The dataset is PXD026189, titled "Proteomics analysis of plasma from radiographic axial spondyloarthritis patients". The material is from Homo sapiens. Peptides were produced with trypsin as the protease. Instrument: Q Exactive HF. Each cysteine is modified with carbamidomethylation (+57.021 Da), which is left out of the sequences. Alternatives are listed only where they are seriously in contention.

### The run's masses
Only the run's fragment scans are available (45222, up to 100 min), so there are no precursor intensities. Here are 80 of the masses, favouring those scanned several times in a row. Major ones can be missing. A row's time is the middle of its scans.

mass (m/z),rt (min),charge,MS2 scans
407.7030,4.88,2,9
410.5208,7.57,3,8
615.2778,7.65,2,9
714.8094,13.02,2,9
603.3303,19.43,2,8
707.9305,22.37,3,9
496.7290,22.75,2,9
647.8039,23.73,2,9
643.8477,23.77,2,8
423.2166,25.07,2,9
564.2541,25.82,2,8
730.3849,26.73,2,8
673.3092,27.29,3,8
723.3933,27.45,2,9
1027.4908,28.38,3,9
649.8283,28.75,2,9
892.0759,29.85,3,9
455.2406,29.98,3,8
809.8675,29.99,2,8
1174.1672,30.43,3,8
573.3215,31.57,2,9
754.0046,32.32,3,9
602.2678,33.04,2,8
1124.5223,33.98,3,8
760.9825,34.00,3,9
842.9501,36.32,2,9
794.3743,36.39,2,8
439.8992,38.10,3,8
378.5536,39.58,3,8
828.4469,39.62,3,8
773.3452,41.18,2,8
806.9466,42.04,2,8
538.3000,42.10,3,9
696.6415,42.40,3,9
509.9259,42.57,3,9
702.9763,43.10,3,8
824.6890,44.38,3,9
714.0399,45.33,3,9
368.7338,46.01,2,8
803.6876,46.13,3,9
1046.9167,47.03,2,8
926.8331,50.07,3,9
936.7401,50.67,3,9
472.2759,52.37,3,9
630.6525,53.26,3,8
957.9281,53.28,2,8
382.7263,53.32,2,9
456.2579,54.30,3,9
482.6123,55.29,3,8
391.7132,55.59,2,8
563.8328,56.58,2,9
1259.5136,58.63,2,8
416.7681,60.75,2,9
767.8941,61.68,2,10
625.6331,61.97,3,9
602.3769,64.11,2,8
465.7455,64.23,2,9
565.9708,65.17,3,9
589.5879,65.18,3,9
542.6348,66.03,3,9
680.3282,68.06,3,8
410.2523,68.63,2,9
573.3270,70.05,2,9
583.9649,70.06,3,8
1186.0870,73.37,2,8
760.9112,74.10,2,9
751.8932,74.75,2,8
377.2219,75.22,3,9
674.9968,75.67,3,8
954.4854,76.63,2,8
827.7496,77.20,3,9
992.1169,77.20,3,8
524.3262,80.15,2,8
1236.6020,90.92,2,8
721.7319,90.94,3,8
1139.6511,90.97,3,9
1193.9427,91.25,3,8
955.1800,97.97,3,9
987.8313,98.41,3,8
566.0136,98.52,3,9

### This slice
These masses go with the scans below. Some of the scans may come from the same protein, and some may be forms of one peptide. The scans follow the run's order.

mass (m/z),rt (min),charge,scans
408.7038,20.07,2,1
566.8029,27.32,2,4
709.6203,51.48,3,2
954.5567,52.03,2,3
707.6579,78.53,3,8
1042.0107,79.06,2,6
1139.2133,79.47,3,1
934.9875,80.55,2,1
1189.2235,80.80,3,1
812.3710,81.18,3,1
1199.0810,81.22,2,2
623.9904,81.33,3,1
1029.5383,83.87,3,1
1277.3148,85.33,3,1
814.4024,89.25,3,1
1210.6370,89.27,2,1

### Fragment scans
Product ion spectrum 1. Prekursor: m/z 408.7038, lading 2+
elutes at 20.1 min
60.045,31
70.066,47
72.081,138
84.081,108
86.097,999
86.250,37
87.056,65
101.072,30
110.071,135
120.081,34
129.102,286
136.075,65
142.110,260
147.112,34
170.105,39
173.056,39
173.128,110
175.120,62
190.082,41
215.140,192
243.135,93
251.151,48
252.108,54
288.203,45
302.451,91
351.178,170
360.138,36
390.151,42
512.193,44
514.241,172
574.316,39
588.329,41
Top candidate: HNVYING, probable, 85%
From: Alpha-2-macroglobulin (A2M, P01023)
Fragment matches: 190.082 is y(2), 252.108 is b(2), 351.178 is b(3), 514.241 is b(4), 173.056 is y(2)-NH3, 72.081 is Imm-V, 86.097 is Imm-L/I, 87.056 is Imm-N, 110.071 is Imm-H, 136.075 is Imm-Y

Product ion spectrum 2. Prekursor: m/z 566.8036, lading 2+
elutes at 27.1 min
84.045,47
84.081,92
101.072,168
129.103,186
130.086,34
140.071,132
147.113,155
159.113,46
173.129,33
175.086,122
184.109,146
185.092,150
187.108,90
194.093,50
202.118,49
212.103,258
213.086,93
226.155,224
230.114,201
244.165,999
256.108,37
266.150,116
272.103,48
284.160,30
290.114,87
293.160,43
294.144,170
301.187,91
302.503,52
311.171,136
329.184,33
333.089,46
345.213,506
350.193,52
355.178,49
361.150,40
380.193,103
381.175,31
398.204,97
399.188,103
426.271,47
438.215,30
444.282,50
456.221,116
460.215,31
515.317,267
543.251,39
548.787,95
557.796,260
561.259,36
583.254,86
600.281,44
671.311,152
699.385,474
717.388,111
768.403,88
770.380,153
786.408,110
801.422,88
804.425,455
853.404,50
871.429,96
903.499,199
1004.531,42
Top candidate: QTVSW[Oxidation]AVTPK, probable, 90%
From: Alpha-2-macroglobulin (A2M, P01023)
Fragment matches: 147.113 is y(1), 244.165 is y(2), 345.213 is y(3), 444.282 is y(4), 515.317 is y(5), 717.388 is y(6), 804.425 is y(7), 903.499 is y(8), 1004.531 is y(9), 230.114 is b(2), 329.184 is b(3), 129.103 is y(1)-H2O, 130.086 is y(1)-NH3, 226.155 is y(2)-H2O, 426.271 is y(4)-H2O, 699.385 is y(6)-H2O, 350.193 is y(6)-H2O^2, 786.408 is y(7)-H2O, 212.103 is b(2)-H2O, 213.086 is b(2)-NH3, 311.171 is b(3)-H2O, 398.204 is b(4)-H2O, 399.188 is b(4)-NH3, 600.281 is b(5)-H2O, 671.311 is b(6)-H2O, 770.380 is b(7)-H2O, 871.429 is b(8)-H2O, 101.072 is a(1), 202.118 is a(2), 301.187 is a(3), 557.796 is prec-H2O^2, 159.113 is internal VS-CO, 187.108 is internal VS, 272.103 is internal SW[Oxidation]-H2O, 290.114 is internal SW[Oxidation], 361.150 is internal SW[Oxidation]A, 84.045 is Imm-Q-NH3, 84.081 is Imm-K-NH3

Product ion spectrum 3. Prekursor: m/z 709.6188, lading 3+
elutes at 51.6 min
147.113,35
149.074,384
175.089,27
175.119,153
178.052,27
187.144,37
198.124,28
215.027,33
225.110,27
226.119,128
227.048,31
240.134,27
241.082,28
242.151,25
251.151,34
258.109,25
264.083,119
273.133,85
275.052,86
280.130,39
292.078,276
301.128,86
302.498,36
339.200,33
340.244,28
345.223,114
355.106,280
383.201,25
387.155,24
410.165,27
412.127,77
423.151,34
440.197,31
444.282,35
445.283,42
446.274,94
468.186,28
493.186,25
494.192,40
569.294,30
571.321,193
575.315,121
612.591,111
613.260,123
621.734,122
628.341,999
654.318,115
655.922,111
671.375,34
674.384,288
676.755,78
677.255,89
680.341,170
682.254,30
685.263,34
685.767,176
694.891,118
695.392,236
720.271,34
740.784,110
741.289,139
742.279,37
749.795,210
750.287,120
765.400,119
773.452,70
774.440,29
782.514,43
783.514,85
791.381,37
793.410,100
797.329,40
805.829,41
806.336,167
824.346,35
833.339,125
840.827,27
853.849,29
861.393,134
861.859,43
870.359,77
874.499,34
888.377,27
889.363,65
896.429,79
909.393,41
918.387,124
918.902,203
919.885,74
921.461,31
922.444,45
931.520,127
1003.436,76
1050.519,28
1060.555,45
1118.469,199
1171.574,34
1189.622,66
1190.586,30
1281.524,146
Top candidate: MCPQLQQYEMHGPEGLR, carrying an iron(III) ion in place of three protons (+52.911 Da) at an undetermined site, probable, 90%
From: Alpha-2-macroglobulin (A2M, P01023)
Fragment matches: 175.119 is y(1), 345.223 is y(3), 571.321 is y(5), 628.341 is y(6), 765.400 is y(7), 383.201 is y(7)^2, 896.429 is y(8), 685.263 is y(11)^2, 805.829 is y(13)^2, 918.387 is y(15)^2, 612.591 is y(15)^3, 292.078 is b(2), 676.755 is y(11)-NH3^2, 740.784 is y(12)-NH3^2, 797.329 is y(13)-NH3^2, 909.393 is y(15)-H2O^2, 264.083 is a(2), 339.200 is internal PQL, 677.255 is y(11)-NH3^2 M+1, 741.289 is y(12)-NH3^2 M+1

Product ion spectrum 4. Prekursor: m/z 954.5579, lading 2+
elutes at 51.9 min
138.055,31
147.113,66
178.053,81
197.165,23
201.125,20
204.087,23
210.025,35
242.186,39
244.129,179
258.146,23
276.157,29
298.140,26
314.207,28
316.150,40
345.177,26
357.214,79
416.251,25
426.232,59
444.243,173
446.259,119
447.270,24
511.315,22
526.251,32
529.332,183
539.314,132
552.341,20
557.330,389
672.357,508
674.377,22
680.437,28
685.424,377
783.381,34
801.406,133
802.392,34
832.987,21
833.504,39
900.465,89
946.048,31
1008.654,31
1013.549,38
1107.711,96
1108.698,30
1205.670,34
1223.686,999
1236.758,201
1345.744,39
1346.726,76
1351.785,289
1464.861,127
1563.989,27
Top candidate: KDTVIKPLLVEPEGLEK, confident, 99%
From: Alpha-2-macroglobulin (A2M, P01023)
Fragment matches: 147.113 is y(1), 276.157 is y(2), 446.259 is y(4), 672.357 is y(6), 801.406 is y(7), 900.465 is y(8), 1013.549 is y(9), 1223.686 is y(11), 1351.785 is y(12), 1464.861 is y(13), 832.987 is y(15)^2, 244.129 is b(2), 345.177 is b(3), 444.243 is b(4), 557.330 is b(5), 685.424 is b(6), 1008.654 is b(9), 1107.711 is b(10), 1236.758 is b(11), 258.146 is y(2)-H2O, 783.381 is y(7)-H2O, 1205.670 is y(11)-H2O, 426.232 is b(4)-H2O, 539.314 is b(5)-H2O, 416.251 is a(4), 529.332 is a(5), 946.048 is prec-NH3^2, 201.125 is internal TV, 242.186 is internal IK, 298.140 is internal DTV-H2O, 314.207 is internal TVI, 316.150 is internal DTV, 526.251 is internal PEGLE, 552.341 is internal PLLVE

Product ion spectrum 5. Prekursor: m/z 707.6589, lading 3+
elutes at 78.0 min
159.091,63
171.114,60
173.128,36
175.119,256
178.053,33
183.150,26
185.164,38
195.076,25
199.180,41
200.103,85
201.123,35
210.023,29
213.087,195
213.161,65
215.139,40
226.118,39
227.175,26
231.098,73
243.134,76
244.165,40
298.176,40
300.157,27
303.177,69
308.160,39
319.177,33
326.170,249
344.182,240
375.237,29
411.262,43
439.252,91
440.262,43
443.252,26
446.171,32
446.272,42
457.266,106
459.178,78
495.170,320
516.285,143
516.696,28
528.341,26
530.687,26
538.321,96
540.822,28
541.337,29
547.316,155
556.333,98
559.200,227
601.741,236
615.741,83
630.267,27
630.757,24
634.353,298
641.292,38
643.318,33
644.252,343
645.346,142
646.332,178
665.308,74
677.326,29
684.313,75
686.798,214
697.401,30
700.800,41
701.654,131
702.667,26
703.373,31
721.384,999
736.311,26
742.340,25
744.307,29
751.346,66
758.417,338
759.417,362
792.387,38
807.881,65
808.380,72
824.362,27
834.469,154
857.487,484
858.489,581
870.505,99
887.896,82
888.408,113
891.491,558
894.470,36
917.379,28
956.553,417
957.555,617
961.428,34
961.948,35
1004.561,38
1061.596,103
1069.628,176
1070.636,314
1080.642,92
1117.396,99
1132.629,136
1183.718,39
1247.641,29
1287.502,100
Top candidate: AGAFCLSEDAGLGISSTASLR with a calcium ion in place of two protons (+37.947 Da) (unlocalised), probable, 90%
From: Alpha-2-macroglobulin (A2M, P01023) (or a close relative)
Fragment matches: 175.119 is y(1), 375.237 is y(3), 446.272 is y(4), 547.316 is y(5), 634.353 is y(6), 721.384 is y(7), 834.469 is y(8), 891.491 is y(9), 1004.561 is y(10), 1061.596 is y(11), 1132.629 is y(12), 751.346 is y(15)^2, 807.881 is y(16)^2, 887.896 is y(17)^2, 961.428 is y(18)^2, 641.292 is y(18)^3, 200.103 is b(3), 1117.396 is b(11), 1287.502 is b(13), 703.373 is y(7)-H2O, 742.340 is y(15)-H2O^2, 701.654 is prec-H2O^3, 808.380 is y(16)^2 M+1

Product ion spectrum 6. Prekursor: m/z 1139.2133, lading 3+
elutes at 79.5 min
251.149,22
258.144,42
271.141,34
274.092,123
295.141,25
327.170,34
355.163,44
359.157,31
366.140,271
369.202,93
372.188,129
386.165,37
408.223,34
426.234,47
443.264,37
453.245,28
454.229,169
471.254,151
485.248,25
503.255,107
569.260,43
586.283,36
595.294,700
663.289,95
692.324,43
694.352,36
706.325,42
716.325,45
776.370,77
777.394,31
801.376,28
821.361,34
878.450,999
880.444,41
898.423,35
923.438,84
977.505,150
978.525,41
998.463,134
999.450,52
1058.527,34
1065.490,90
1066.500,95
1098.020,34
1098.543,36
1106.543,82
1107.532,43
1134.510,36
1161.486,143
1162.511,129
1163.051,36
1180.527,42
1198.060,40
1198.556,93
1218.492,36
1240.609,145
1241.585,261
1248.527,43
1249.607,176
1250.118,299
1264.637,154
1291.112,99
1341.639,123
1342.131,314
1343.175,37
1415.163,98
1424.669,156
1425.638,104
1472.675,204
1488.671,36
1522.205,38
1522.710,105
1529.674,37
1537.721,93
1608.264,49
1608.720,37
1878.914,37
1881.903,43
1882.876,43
Top candidate: SLGNVN[Deamidated]FTVSAEALESQELCGTEVPSVPEHGR at M+1, probable, 90%
From: Alpha-2-macroglobulin (A2M, P01023)
Fragment matches: 369.202 is y(3), 595.294 is y(5), 694.352 is y(6), 878.450 is y(8), 977.505 is y(9), 1106.543 is y(10), 1264.637 is y(12), 1424.669 is y(13), 1537.721 is y(14), 1881.903 is y(17), 1098.020 is y(20)^2, 1198.060 is y(22)^2, 1241.585 is y(23)^2, 1291.112 is y(24)^2, 1341.639 is y(25)^2, 1415.163 is y(26)^2, 1472.675 is y(27)^2, 1522.205 is y(28)^2, 258.144 is b(3), 372.188 is b(4), 471.254 is b(5), 586.283 is b(6), 355.163 is b(4)-NH3, 453.245 is b(5)-H2O, 454.229 is b(5)-NH3, 569.260 is b(6)-NH3, 716.325 is b(7)-NH3, 271.141 is internal GNV, 359.157 is internal SAEA, 386.165 is internal GNVN[Deamidated], 1198.556 is y(22)^2 M+1, 1342.131 is y(25)^2 M+1, 1522.710 is y(28)^2 M+1

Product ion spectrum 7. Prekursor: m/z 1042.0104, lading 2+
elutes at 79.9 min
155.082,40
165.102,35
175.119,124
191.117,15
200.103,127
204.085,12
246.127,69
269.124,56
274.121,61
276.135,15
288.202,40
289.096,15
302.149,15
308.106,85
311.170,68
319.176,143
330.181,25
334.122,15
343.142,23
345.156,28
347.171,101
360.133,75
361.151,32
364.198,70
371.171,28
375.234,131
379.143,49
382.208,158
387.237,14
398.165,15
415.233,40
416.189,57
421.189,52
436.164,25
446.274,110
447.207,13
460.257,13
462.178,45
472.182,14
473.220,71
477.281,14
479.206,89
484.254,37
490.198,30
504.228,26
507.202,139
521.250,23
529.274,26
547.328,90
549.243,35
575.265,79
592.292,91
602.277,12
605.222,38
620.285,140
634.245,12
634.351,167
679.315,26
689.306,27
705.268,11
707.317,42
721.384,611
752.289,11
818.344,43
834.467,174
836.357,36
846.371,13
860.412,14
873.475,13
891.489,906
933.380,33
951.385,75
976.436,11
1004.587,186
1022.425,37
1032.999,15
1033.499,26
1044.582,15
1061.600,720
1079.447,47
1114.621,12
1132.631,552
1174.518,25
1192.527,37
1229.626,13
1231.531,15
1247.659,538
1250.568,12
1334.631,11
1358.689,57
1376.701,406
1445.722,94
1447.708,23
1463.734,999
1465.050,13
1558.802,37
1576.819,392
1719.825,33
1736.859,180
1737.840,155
Relative to scan 5, this peptide measures about 37.95 Da lighter. Shared peaks include scan 5's y(3), y(4), y(6), y(7), y(8), y(9), y(11) and y(12). Moved by the same mass: that scan's b(11) to 1079.447.
Top candidate: AGAFCLSEDAGLGISSTASLR, confident, 99%
From: Alpha-2-macroglobulin (A2M, P01023) (or a close relative)
Fragment matches: 175.119 is y(1), 288.202 is y(2), 375.234 is y(3), 446.274 is y(4), 634.351 is y(6), 721.384 is y(7), 834.467 is y(8), 891.489 is y(9), 1061.600 is y(11), 1132.631 is y(12), 1247.659 is y(13), 1376.701 is y(14), 1463.734 is y(15), 1576.819 is y(16), 1736.859 is y(17), 200.103 is b(3), 347.171 is b(4), 507.202 is b(5), 620.285 is b(6), 707.317 is b(7), 836.357 is b(8), 951.385 is b(9), 1022.425 is b(10), 1079.447 is b(11), 1192.527 is b(12), 873.475 is y(9)-H2O, 1114.621 is y(12)-H2O, 1358.689 is y(14)-H2O, 1445.722 is y(15)-H2O, 1558.802 is y(16)-H2O, 1719.825 is y(17)-NH3, 860.412 is y(17)-NH3^2, 602.277 is b(6)-H2O, 689.306 is b(7)-H2O, 818.344 is b(8)-H2O, 933.380 is b(9)-H2O, 1174.518 is b(12)-H2O, 1231.531 is b(13)-H2O, 319.176 is a(4), 479.206 is a(5), 592.292 is a(6), 1032.999 is prec-H2O^2, 1033.499 is prec-NH3^2, 246.127 is internal CL-CO, 274.121 is internal CL, 276.135 is internal GAF, 308.106 is internal FC, 343.142 is internal CLS-H2O, 361.151 is internal CLS, 379.143 is internal AFC, 421.189 is internal FCL, 436.164 is internal GAFC, 490.198 is internal CLSE

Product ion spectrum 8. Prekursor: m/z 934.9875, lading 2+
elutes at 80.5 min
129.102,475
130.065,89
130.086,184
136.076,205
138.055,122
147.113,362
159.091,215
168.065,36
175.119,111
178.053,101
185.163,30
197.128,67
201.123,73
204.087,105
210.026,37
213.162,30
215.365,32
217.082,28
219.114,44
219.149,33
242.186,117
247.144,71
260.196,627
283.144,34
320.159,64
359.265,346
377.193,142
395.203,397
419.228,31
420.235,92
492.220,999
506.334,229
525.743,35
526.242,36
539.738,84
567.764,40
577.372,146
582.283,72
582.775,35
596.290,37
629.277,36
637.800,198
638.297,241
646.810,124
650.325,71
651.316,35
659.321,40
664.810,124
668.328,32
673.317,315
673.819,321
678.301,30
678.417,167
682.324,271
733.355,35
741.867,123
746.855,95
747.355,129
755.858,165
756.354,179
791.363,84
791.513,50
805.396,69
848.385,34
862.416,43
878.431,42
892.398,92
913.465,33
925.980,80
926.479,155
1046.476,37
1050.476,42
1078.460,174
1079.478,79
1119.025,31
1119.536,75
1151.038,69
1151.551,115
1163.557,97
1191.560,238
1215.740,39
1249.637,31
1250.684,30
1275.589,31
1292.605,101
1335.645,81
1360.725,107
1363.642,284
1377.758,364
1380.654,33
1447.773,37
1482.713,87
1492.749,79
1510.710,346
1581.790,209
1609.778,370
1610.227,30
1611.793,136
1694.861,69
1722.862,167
Top candidate: YGRN[Deamidated]QGNTWLTAFVLK, probable, 90% / YGRNQGN[Deamidated]TWLTAFVLK, unlikely, 5%
The peaks do not settle the modification site.
From: Alpha-2-macroglobulin (A2M, P01023) (or a close relative)
Fragment matches, taking the likeliest candidate: 147.113 is y(1), 260.196 is y(2), 359.265 is y(3), 506.334 is y(4), 577.372 is y(5), 678.417 is y(6), 791.513 is y(7), 1377.758 is y(12), 377.193 is b(3), 492.220 is b(4), 892.398 is b(8), 1078.460 is b(9), 539.738 is b(9)^2, 1191.560 is b(10), 596.290 is b(10)^2, 1292.605 is b(11), 646.810 is b(11)^2, 1363.642 is b(12), 682.324 is b(12)^2, 1510.710 is b(13), 755.858 is b(13)^2, 1609.778 is b(14), 805.396 is b(14)^2, 1722.862 is b(15), 129.102 is y(1)-H2O, 130.086 is y(1)-NH3, 242.186 is y(2)-H2O, 1360.725 is y(12)-NH3, 1275.589 is b(11)-NH3, 637.800 is b(11)-H2O^2, 638.297 is b(11)-NH3^2, 673.317 is b(12)-H2O^2, 673.819 is b(12)-NH3^2, 746.855 is b(13)-H2O^2, 747.355 is b(13)-NH3^2, 1050.476 is a(9), 1163.557 is a(10), 1335.645 is a(12), 1482.713 is a(13), 1581.790 is a(14), 1694.861 is a(15), 925.980 is prec-H2O^2, 926.479 is prec-NH3^2, 185.163 is internal VL-CO, 213.162 is internal VL, 219.114 is internal AF, 219.149 is internal FV-CO, 247.144 is internal FV, 320.159 is internal TAF, 419.228 is internal TAFV, 136.076 is Imm-Y, 159.091 is Imm-W, 756.354 is b(13)^2 M+1

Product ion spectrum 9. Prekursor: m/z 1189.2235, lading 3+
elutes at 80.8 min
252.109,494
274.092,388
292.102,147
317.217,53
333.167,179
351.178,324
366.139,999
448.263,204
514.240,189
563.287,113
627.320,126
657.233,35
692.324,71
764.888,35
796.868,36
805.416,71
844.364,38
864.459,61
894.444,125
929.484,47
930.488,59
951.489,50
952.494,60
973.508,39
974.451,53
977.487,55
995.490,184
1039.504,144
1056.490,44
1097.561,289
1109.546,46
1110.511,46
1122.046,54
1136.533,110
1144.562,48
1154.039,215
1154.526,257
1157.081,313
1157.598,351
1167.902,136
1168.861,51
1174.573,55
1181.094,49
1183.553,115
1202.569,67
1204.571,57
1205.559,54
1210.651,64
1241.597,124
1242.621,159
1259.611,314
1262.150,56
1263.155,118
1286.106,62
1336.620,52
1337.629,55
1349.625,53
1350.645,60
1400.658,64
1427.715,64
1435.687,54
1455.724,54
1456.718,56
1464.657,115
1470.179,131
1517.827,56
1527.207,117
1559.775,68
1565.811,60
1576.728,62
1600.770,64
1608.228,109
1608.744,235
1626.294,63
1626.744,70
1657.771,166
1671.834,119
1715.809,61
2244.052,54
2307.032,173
Relative to scan 1, this peptide measures about 2749.26 Da heavier. Shared peaks include scan 1's b(2), b(3) and b(4).
Top candidate: HNVYIN[Ammonia-loss]GITYTPVSSTNEKDM[Oxidation]YSFLEDMGLK, likely, 70%
From: Alpha-2-macroglobulin (A2M, P01023), if the peptide is right
Fragment matches: 317.217 is y(3), 448.263 is y(4), 563.287 is y(5), 692.324 is y(6), 805.416 is y(7), 952.494 is y(8), 1039.504 is y(9), 1202.569 is y(10), 1349.625 is y(11), 1464.657 is y(12), 796.868 is y(13)^2, 2307.032 is y(20), 1154.039 is y(20)^2, 1204.571 is y(21)^2, 1286.106 is y(22)^2, 1336.620 is y(23)^2, 1470.179 is y(26)^2, 1608.228 is y(28)^2, 1657.771 is y(29)^2, 252.109 is b(2), 351.178 is b(3), 514.240 is b(4), 627.320 is b(5), 894.444 is b(8), 995.490 is b(9), 1259.611 is b(11), 1455.724 is b(13), 333.167 is b(3)-H2O, 977.487 is b(9)-H2O, 1241.597 is b(11)-H2O, 1183.553 is prec-NH3^3, 1456.718 is b(13) M+1

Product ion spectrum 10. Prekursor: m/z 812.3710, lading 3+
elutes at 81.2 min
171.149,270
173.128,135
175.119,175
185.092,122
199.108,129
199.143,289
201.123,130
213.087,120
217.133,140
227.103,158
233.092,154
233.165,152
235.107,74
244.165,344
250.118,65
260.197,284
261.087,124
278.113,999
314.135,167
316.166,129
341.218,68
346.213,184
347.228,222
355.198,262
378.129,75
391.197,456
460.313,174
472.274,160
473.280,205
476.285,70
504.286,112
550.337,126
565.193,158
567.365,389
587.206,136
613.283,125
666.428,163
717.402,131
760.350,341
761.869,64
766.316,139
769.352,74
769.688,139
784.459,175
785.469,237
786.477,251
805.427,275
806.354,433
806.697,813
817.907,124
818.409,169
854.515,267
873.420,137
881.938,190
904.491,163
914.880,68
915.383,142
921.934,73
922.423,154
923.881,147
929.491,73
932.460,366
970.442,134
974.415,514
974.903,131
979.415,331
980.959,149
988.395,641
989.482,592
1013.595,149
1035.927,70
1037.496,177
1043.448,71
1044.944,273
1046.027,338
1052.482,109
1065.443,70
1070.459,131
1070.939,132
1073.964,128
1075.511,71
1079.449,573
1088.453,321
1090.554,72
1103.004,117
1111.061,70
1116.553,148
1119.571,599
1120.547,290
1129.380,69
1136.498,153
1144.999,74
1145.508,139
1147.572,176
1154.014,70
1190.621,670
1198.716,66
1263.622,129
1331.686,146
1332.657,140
Top candidate: no confident match

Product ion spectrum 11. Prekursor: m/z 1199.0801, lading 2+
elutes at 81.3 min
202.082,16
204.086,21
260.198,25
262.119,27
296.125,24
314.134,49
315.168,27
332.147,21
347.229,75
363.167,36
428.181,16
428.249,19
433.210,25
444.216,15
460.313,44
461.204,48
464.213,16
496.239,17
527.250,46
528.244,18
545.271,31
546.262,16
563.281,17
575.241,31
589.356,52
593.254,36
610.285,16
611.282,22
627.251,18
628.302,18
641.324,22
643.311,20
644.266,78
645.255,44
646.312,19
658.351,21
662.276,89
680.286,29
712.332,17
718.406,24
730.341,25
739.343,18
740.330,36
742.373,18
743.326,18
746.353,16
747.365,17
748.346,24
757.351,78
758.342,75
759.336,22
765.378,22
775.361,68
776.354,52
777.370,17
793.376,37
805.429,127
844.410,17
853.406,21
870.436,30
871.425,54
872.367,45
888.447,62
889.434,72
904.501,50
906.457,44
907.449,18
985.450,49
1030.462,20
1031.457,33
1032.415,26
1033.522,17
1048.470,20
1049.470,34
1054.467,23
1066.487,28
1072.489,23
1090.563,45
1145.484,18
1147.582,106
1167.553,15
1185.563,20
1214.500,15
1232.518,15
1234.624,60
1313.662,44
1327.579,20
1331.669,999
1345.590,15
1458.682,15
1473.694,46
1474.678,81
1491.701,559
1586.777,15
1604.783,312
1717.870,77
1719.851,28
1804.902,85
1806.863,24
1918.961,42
Top candidate: ETTFNSLLCPSGGEVSEELSLK, confident, 99%
From: Alpha-2-macroglobulin (A2M, P01023)
Fragment matches: 260.198 is y(2), 347.229 is y(3), 460.313 is y(4), 589.356 is y(5), 718.406 is y(6), 805.429 is y(7), 904.501 is y(8), 1090.563 is y(10), 1147.582 is y(11), 1234.624 is y(12), 1331.669 is y(13), 1491.701 is y(14), 746.353 is y(14)^2, 1604.783 is y(15), 1717.870 is y(16), 1804.902 is y(17), 1918.961 is y(18), 332.147 is b(3), 593.254 is b(5), 680.286 is b(6), 793.376 is b(7), 906.457 is b(8), 1066.487 is b(9), 1313.662 is y(13)-H2O, 1473.694 is y(14)-H2O, 1474.678 is y(14)-NH3, 1586.777 is y(15)-H2O, 314.134 is b(3)-H2O, 461.204 is b(4)-H2O, 575.241 is b(5)-H2O, 662.276 is b(6)-H2O, 775.361 is b(7)-H2O, 776.354 is b(7)-NH3, 888.447 is b(8)-H2O, 889.434 is b(8)-NH3, 1048.470 is b(9)-H2O, 1049.470 is b(9)-NH3, 765.378 is a(7), 202.082 is internal NS, 262.119 is internal FN, 315.168 is internal NSL, 363.167 is internal TFN, 428.181 is internal PSGGE, 428.249 is internal NSLL, 464.213 is internal TTFN, 527.250 is internal PSGGEV

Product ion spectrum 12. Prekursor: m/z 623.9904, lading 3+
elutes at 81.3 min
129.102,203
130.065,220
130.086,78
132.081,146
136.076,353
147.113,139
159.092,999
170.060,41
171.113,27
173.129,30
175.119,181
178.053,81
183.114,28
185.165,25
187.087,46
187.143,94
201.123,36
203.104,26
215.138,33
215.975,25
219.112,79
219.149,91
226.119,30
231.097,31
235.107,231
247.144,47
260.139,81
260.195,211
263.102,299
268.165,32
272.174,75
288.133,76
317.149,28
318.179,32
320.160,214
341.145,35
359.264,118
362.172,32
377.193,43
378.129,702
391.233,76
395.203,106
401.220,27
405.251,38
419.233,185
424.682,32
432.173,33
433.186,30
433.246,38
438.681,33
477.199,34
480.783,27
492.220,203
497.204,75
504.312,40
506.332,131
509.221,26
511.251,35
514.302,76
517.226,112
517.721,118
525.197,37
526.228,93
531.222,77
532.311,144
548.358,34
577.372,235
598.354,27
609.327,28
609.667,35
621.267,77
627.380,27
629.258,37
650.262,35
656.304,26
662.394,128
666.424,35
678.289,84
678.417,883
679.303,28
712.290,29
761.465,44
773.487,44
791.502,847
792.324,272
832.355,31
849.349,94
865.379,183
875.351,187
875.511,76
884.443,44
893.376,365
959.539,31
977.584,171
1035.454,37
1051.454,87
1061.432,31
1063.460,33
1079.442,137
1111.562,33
Against scan 8, the neutral mass is about 0.99 Da heavier. Recurring here: that scan's b(4), y(1), y(2), y(3), y(4), y(5), y(6) and y(7). Shifted by that mass: that scan's b(8) to 893.376, b(9) to 1079.442.
Top candidate: YGRN[Deamidated]Q[Deamidated]GNTWLTAFVLK, confident, 98%
From: Alpha-2-macroglobulin (A2M, P01023) (or a close relative)
Fragment matches: 147.113 is y(1), 260.195 is y(2), 359.264 is y(3), 506.332 is y(4), 577.372 is y(5), 678.417 is y(6), 791.502 is y(7), 977.584 is y(8), 377.193 is b(3), 492.220 is b(4), 621.267 is b(5), 678.289 is b(6), 792.324 is b(7), 893.376 is b(8), 1079.442 is b(9), 129.102 is y(1)-H2O, 130.086 is y(1)-NH3, 773.487 is y(7)-H2O, 480.783 is y(8)-NH3^2, 875.351 is b(8)-H2O, 438.681 is b(8)-NH3^2, 1061.432 is b(9)-H2O, 531.222 is b(9)-H2O^2, 865.379 is a(8), 1051.454 is a(9), 187.143 is internal LT-CO, 215.138 is internal LT, 219.112 is internal AF, 219.149 is internal FV-CO, 247.144 is internal FV, 260.139 is internal TW-CO, 288.133 is internal TW, 318.179 is internal AFV, 320.160 is internal TAF, 401.220 is internal TWL, 433.246 is internal LTAF, 136.076 is Imm-Y, 159.092 is Imm-W

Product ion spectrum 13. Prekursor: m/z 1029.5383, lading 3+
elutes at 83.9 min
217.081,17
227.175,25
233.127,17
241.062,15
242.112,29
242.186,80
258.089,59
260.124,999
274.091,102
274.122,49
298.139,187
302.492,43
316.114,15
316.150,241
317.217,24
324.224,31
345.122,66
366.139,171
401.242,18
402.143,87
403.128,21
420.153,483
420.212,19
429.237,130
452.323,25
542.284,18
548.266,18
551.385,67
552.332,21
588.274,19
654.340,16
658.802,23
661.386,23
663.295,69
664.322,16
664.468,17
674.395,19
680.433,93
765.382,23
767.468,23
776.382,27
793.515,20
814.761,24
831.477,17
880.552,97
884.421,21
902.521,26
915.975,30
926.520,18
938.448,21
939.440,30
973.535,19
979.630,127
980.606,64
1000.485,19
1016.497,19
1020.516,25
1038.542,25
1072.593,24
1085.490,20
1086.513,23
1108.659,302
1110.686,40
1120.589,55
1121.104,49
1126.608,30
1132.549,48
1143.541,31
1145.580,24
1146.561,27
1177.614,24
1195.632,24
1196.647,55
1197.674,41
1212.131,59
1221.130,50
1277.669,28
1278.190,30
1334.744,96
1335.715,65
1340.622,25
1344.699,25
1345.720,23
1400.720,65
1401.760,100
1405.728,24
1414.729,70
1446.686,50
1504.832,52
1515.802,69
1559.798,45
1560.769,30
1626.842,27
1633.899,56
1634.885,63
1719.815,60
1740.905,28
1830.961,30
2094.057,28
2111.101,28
Top candidate: DTVIKPLLVEPEGLEKETTFNSLLCPSG, confident, 99%
From: Alpha-2-macroglobulin (A2M, P01023)
Fragment matches: 260.124 is y(3), 420.153 is y(4), 217.081 is b(2), 316.150 is b(3), 429.237 is b(4), 767.468 is b(7), 880.552 is b(8), 979.630 is b(9), 1108.659 is b(10), 1334.744 is b(12), 1504.832 is b(14), 1633.899 is b(15), 1120.589 is b(20)^2, 1177.614 is b(21)^2, 1221.130 is b(22)^2, 1277.669 is b(23)^2, 242.112 is y(3)-H2O, 402.143 is y(4)-H2O, 298.139 is b(3)-H2O, 1038.542 is b(19)-NH3^2, 1212.131 is b(22)-H2O^2, 1405.728 is b(25)-NH3^2, 227.175 is internal LL, 242.186 is internal IK, 258.089 is internal CP, 274.122 is internal LC, 324.224 is internal PLL, 345.122 is internal CPS, 452.323 is internal IKPL, 654.340 is internal PEGLEK

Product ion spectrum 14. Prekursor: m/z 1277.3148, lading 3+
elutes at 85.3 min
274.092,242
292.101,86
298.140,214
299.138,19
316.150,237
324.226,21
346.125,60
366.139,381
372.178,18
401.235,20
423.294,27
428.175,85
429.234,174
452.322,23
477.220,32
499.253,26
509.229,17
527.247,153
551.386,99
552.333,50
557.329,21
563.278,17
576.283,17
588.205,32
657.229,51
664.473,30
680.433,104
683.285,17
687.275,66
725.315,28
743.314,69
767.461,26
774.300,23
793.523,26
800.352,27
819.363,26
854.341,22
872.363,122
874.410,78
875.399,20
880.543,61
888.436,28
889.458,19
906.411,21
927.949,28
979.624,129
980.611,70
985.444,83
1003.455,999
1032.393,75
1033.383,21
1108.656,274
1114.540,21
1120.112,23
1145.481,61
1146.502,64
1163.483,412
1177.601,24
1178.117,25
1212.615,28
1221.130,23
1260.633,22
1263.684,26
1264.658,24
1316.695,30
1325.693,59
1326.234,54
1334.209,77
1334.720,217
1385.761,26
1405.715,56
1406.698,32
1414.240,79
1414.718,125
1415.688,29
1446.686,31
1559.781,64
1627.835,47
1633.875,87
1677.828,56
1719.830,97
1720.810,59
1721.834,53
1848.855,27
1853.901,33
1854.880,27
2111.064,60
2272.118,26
Against scan 13, the neutral mass is about 743.33 Da heavier. Recurring here: scan 13's b(3), b(4), b(7), b(8), b(9), b(10), b(15) and b(22)^2. Shifted by that mass: scan 13's y(3) to 1003.455 (y(10) here), y(4) to 1163.483 (y(11) here).
Top candidate: DTVIKPLLVEPEGLEKETTFNSLLCPSGGEVSEEL, probable, 90%
From: Alpha-2-macroglobulin (A2M, P01023)
Fragment matches: 477.220 is y(4), 576.283 is y(5), 819.363 is y(8), 906.411 is y(9), 1003.455 is y(10), 1163.483 is y(11), 316.150 is b(3), 429.234 is b(4), 557.329 is b(5), 767.461 is b(7), 880.543 is b(8), 979.624 is b(9), 1108.656 is b(10), 1633.875 is b(15), 1221.130 is b(22)^2, 1334.209 is b(24)^2, 1414.240 is b(25)^2, 1627.835 is b(30)^2, 372.178 is y(3)-H2O, 985.444 is y(10)-H2O, 1145.481 is y(11)-H2O, 298.140 is b(3)-H2O, 1212.615 is b(22)-NH3^2, 1325.693 is b(24)-NH3^2, 1405.715 is b(25)-NH3^2, 324.226 is internal PLL, 346.125 is internal SEE, 423.294 is internal PLLV, 428.175 is internal PSGGE, 452.322 is internal IKPL, 527.247 is internal PSGGEV, 1334.720 is b(24)^2 M+1

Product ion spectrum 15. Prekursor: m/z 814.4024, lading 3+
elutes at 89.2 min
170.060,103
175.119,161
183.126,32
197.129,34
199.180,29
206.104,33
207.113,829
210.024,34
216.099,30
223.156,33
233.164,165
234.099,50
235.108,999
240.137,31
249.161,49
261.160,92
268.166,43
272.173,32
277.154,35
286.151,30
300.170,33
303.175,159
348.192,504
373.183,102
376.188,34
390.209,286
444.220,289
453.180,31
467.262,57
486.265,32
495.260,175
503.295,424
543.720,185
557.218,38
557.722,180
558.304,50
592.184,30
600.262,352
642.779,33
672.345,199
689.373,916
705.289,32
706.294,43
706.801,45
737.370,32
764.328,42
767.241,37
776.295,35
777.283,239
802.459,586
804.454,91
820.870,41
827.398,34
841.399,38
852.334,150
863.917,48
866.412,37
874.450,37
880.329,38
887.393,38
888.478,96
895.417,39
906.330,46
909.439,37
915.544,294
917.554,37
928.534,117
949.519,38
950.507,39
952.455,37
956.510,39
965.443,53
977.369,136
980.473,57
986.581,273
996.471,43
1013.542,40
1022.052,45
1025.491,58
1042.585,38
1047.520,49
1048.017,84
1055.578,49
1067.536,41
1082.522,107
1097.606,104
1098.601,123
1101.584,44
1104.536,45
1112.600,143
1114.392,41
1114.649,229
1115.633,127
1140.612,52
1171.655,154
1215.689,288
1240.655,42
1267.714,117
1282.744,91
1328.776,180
Top candidate: AYIFIDEAHITQALIWLSQR and an iron(III) ion in place of three protons (+52.911 Da), position not fixed by the fragments, probable, 90%
From: Alpha-2-macroglobulin (A2M, P01023)
Fragment matches: 175.119 is y(1), 303.175 is y(2), 390.209 is y(3), 503.295 is y(4), 689.373 is y(5), 802.459 is y(6), 915.544 is y(7), 986.581 is y(8), 1114.649 is y(9), 1215.689 is y(10), 1328.776 is y(11), 1047.520 is y(17)^2, 235.108 is b(2), 348.192 is b(3), 495.260 is b(4), 776.295 is b(6), 557.218 is b(9)^2, 286.151 is y(2)-NH3, 373.183 is y(3)-NH3, 486.265 is y(4)-NH3, 672.345 is y(5)-NH3, 1097.606 is y(9)-NH3, 207.113 is a(2), 216.099 is internal SQ, 233.164 is internal IF-CO, 249.161 is internal YI-CO, 261.160 is internal IF, 277.154 is internal YI, 300.170 is internal IW, 1048.017 is y(17)^2 M+1, 1098.601 is y(9)-NH3 M+1

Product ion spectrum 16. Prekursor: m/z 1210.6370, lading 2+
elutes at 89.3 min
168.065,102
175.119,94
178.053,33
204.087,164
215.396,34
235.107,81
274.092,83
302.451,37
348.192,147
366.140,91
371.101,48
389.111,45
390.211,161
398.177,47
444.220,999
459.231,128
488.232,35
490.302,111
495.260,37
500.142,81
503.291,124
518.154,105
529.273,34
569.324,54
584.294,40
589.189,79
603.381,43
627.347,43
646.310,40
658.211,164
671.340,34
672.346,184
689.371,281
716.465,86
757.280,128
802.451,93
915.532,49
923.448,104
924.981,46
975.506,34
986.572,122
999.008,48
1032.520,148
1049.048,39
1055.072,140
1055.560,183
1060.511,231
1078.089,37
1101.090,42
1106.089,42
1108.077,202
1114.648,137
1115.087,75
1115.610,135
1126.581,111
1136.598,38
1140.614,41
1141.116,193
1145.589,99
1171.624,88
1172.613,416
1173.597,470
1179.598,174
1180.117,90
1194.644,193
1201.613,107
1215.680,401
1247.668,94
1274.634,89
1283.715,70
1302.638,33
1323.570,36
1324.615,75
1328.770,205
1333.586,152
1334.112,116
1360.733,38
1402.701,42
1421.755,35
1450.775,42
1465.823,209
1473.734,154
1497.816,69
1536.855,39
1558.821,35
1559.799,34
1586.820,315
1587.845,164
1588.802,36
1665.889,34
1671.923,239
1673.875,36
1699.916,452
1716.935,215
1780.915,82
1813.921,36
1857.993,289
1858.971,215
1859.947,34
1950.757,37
Top candidate: no reliable match

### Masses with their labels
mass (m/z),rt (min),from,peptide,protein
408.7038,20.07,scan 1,HNVYING,A2M
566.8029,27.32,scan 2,QTVSW[Oxidation]AVTPK,A2M
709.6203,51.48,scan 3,MCPQLQQYEMHGPEGLR with an iron(III) ion in place of three protons (+52.911 Da); the site is not settled,A2M
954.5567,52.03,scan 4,KDTVIKPLLVEPEGLEK,A2M
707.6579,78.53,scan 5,"AGAFCLSEDAGLGISSTASLR and a calcium ion in place of two protons (+37.947 Da), position not fixed by the fragments",A2M (or a close relative)
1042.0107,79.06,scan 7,AGAFCLSEDAGLGISSTASLR,A2M (or a close relative)
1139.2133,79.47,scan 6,SLGNVN[Deamidated]FTVSAEALESQELCGTEVPSVPEHGR at M+1,A2M
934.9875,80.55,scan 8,YGRN[Deamidated]QGNTWLTAFVLK (site uncertain),A2M (or a close relative)
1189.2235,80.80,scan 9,HNVYIN[Ammonia-loss]GITYTPVSSTNEKDM[Oxidation]YSFLEDMGLK (uncertain),"A2M, if the peptide is right"
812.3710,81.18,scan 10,unassigned,-
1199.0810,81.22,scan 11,ETTFNSLLCPSGGEVSEELSLK,A2M
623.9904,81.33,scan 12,YGRN[Deamidated]Q[Deamidated]GNTWLTAFVLK,A2M (or a close relative)
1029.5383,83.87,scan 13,DTVIKPLLVEPEGLEKETTFNSLLCPSG,A2M
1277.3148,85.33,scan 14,DTVIKPLLVEPEGLEKETTFNSLLCPSGGEVSEEL,A2M
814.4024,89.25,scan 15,"AYIFIDEAHITQALIWLSQR and an iron(III) ion in place of three protons (+52.911 Da), position not fixed by the fragments",A2M
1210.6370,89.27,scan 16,unassigned,-

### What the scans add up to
- Scans 1, 2, 3, 4, 5, 6, 7, 8, 11, 12, 13, 14 and 15: 11 peptides of Alpha-2-macroglobulin (A2M, P01023). These scans cover residues 646-652, 688-704, 767-787, 854-934, 1032-1047 and 1054-1073 of its 1474 residues. 2 of the peptides could also come from a close relative. Scan 9 may belong here too.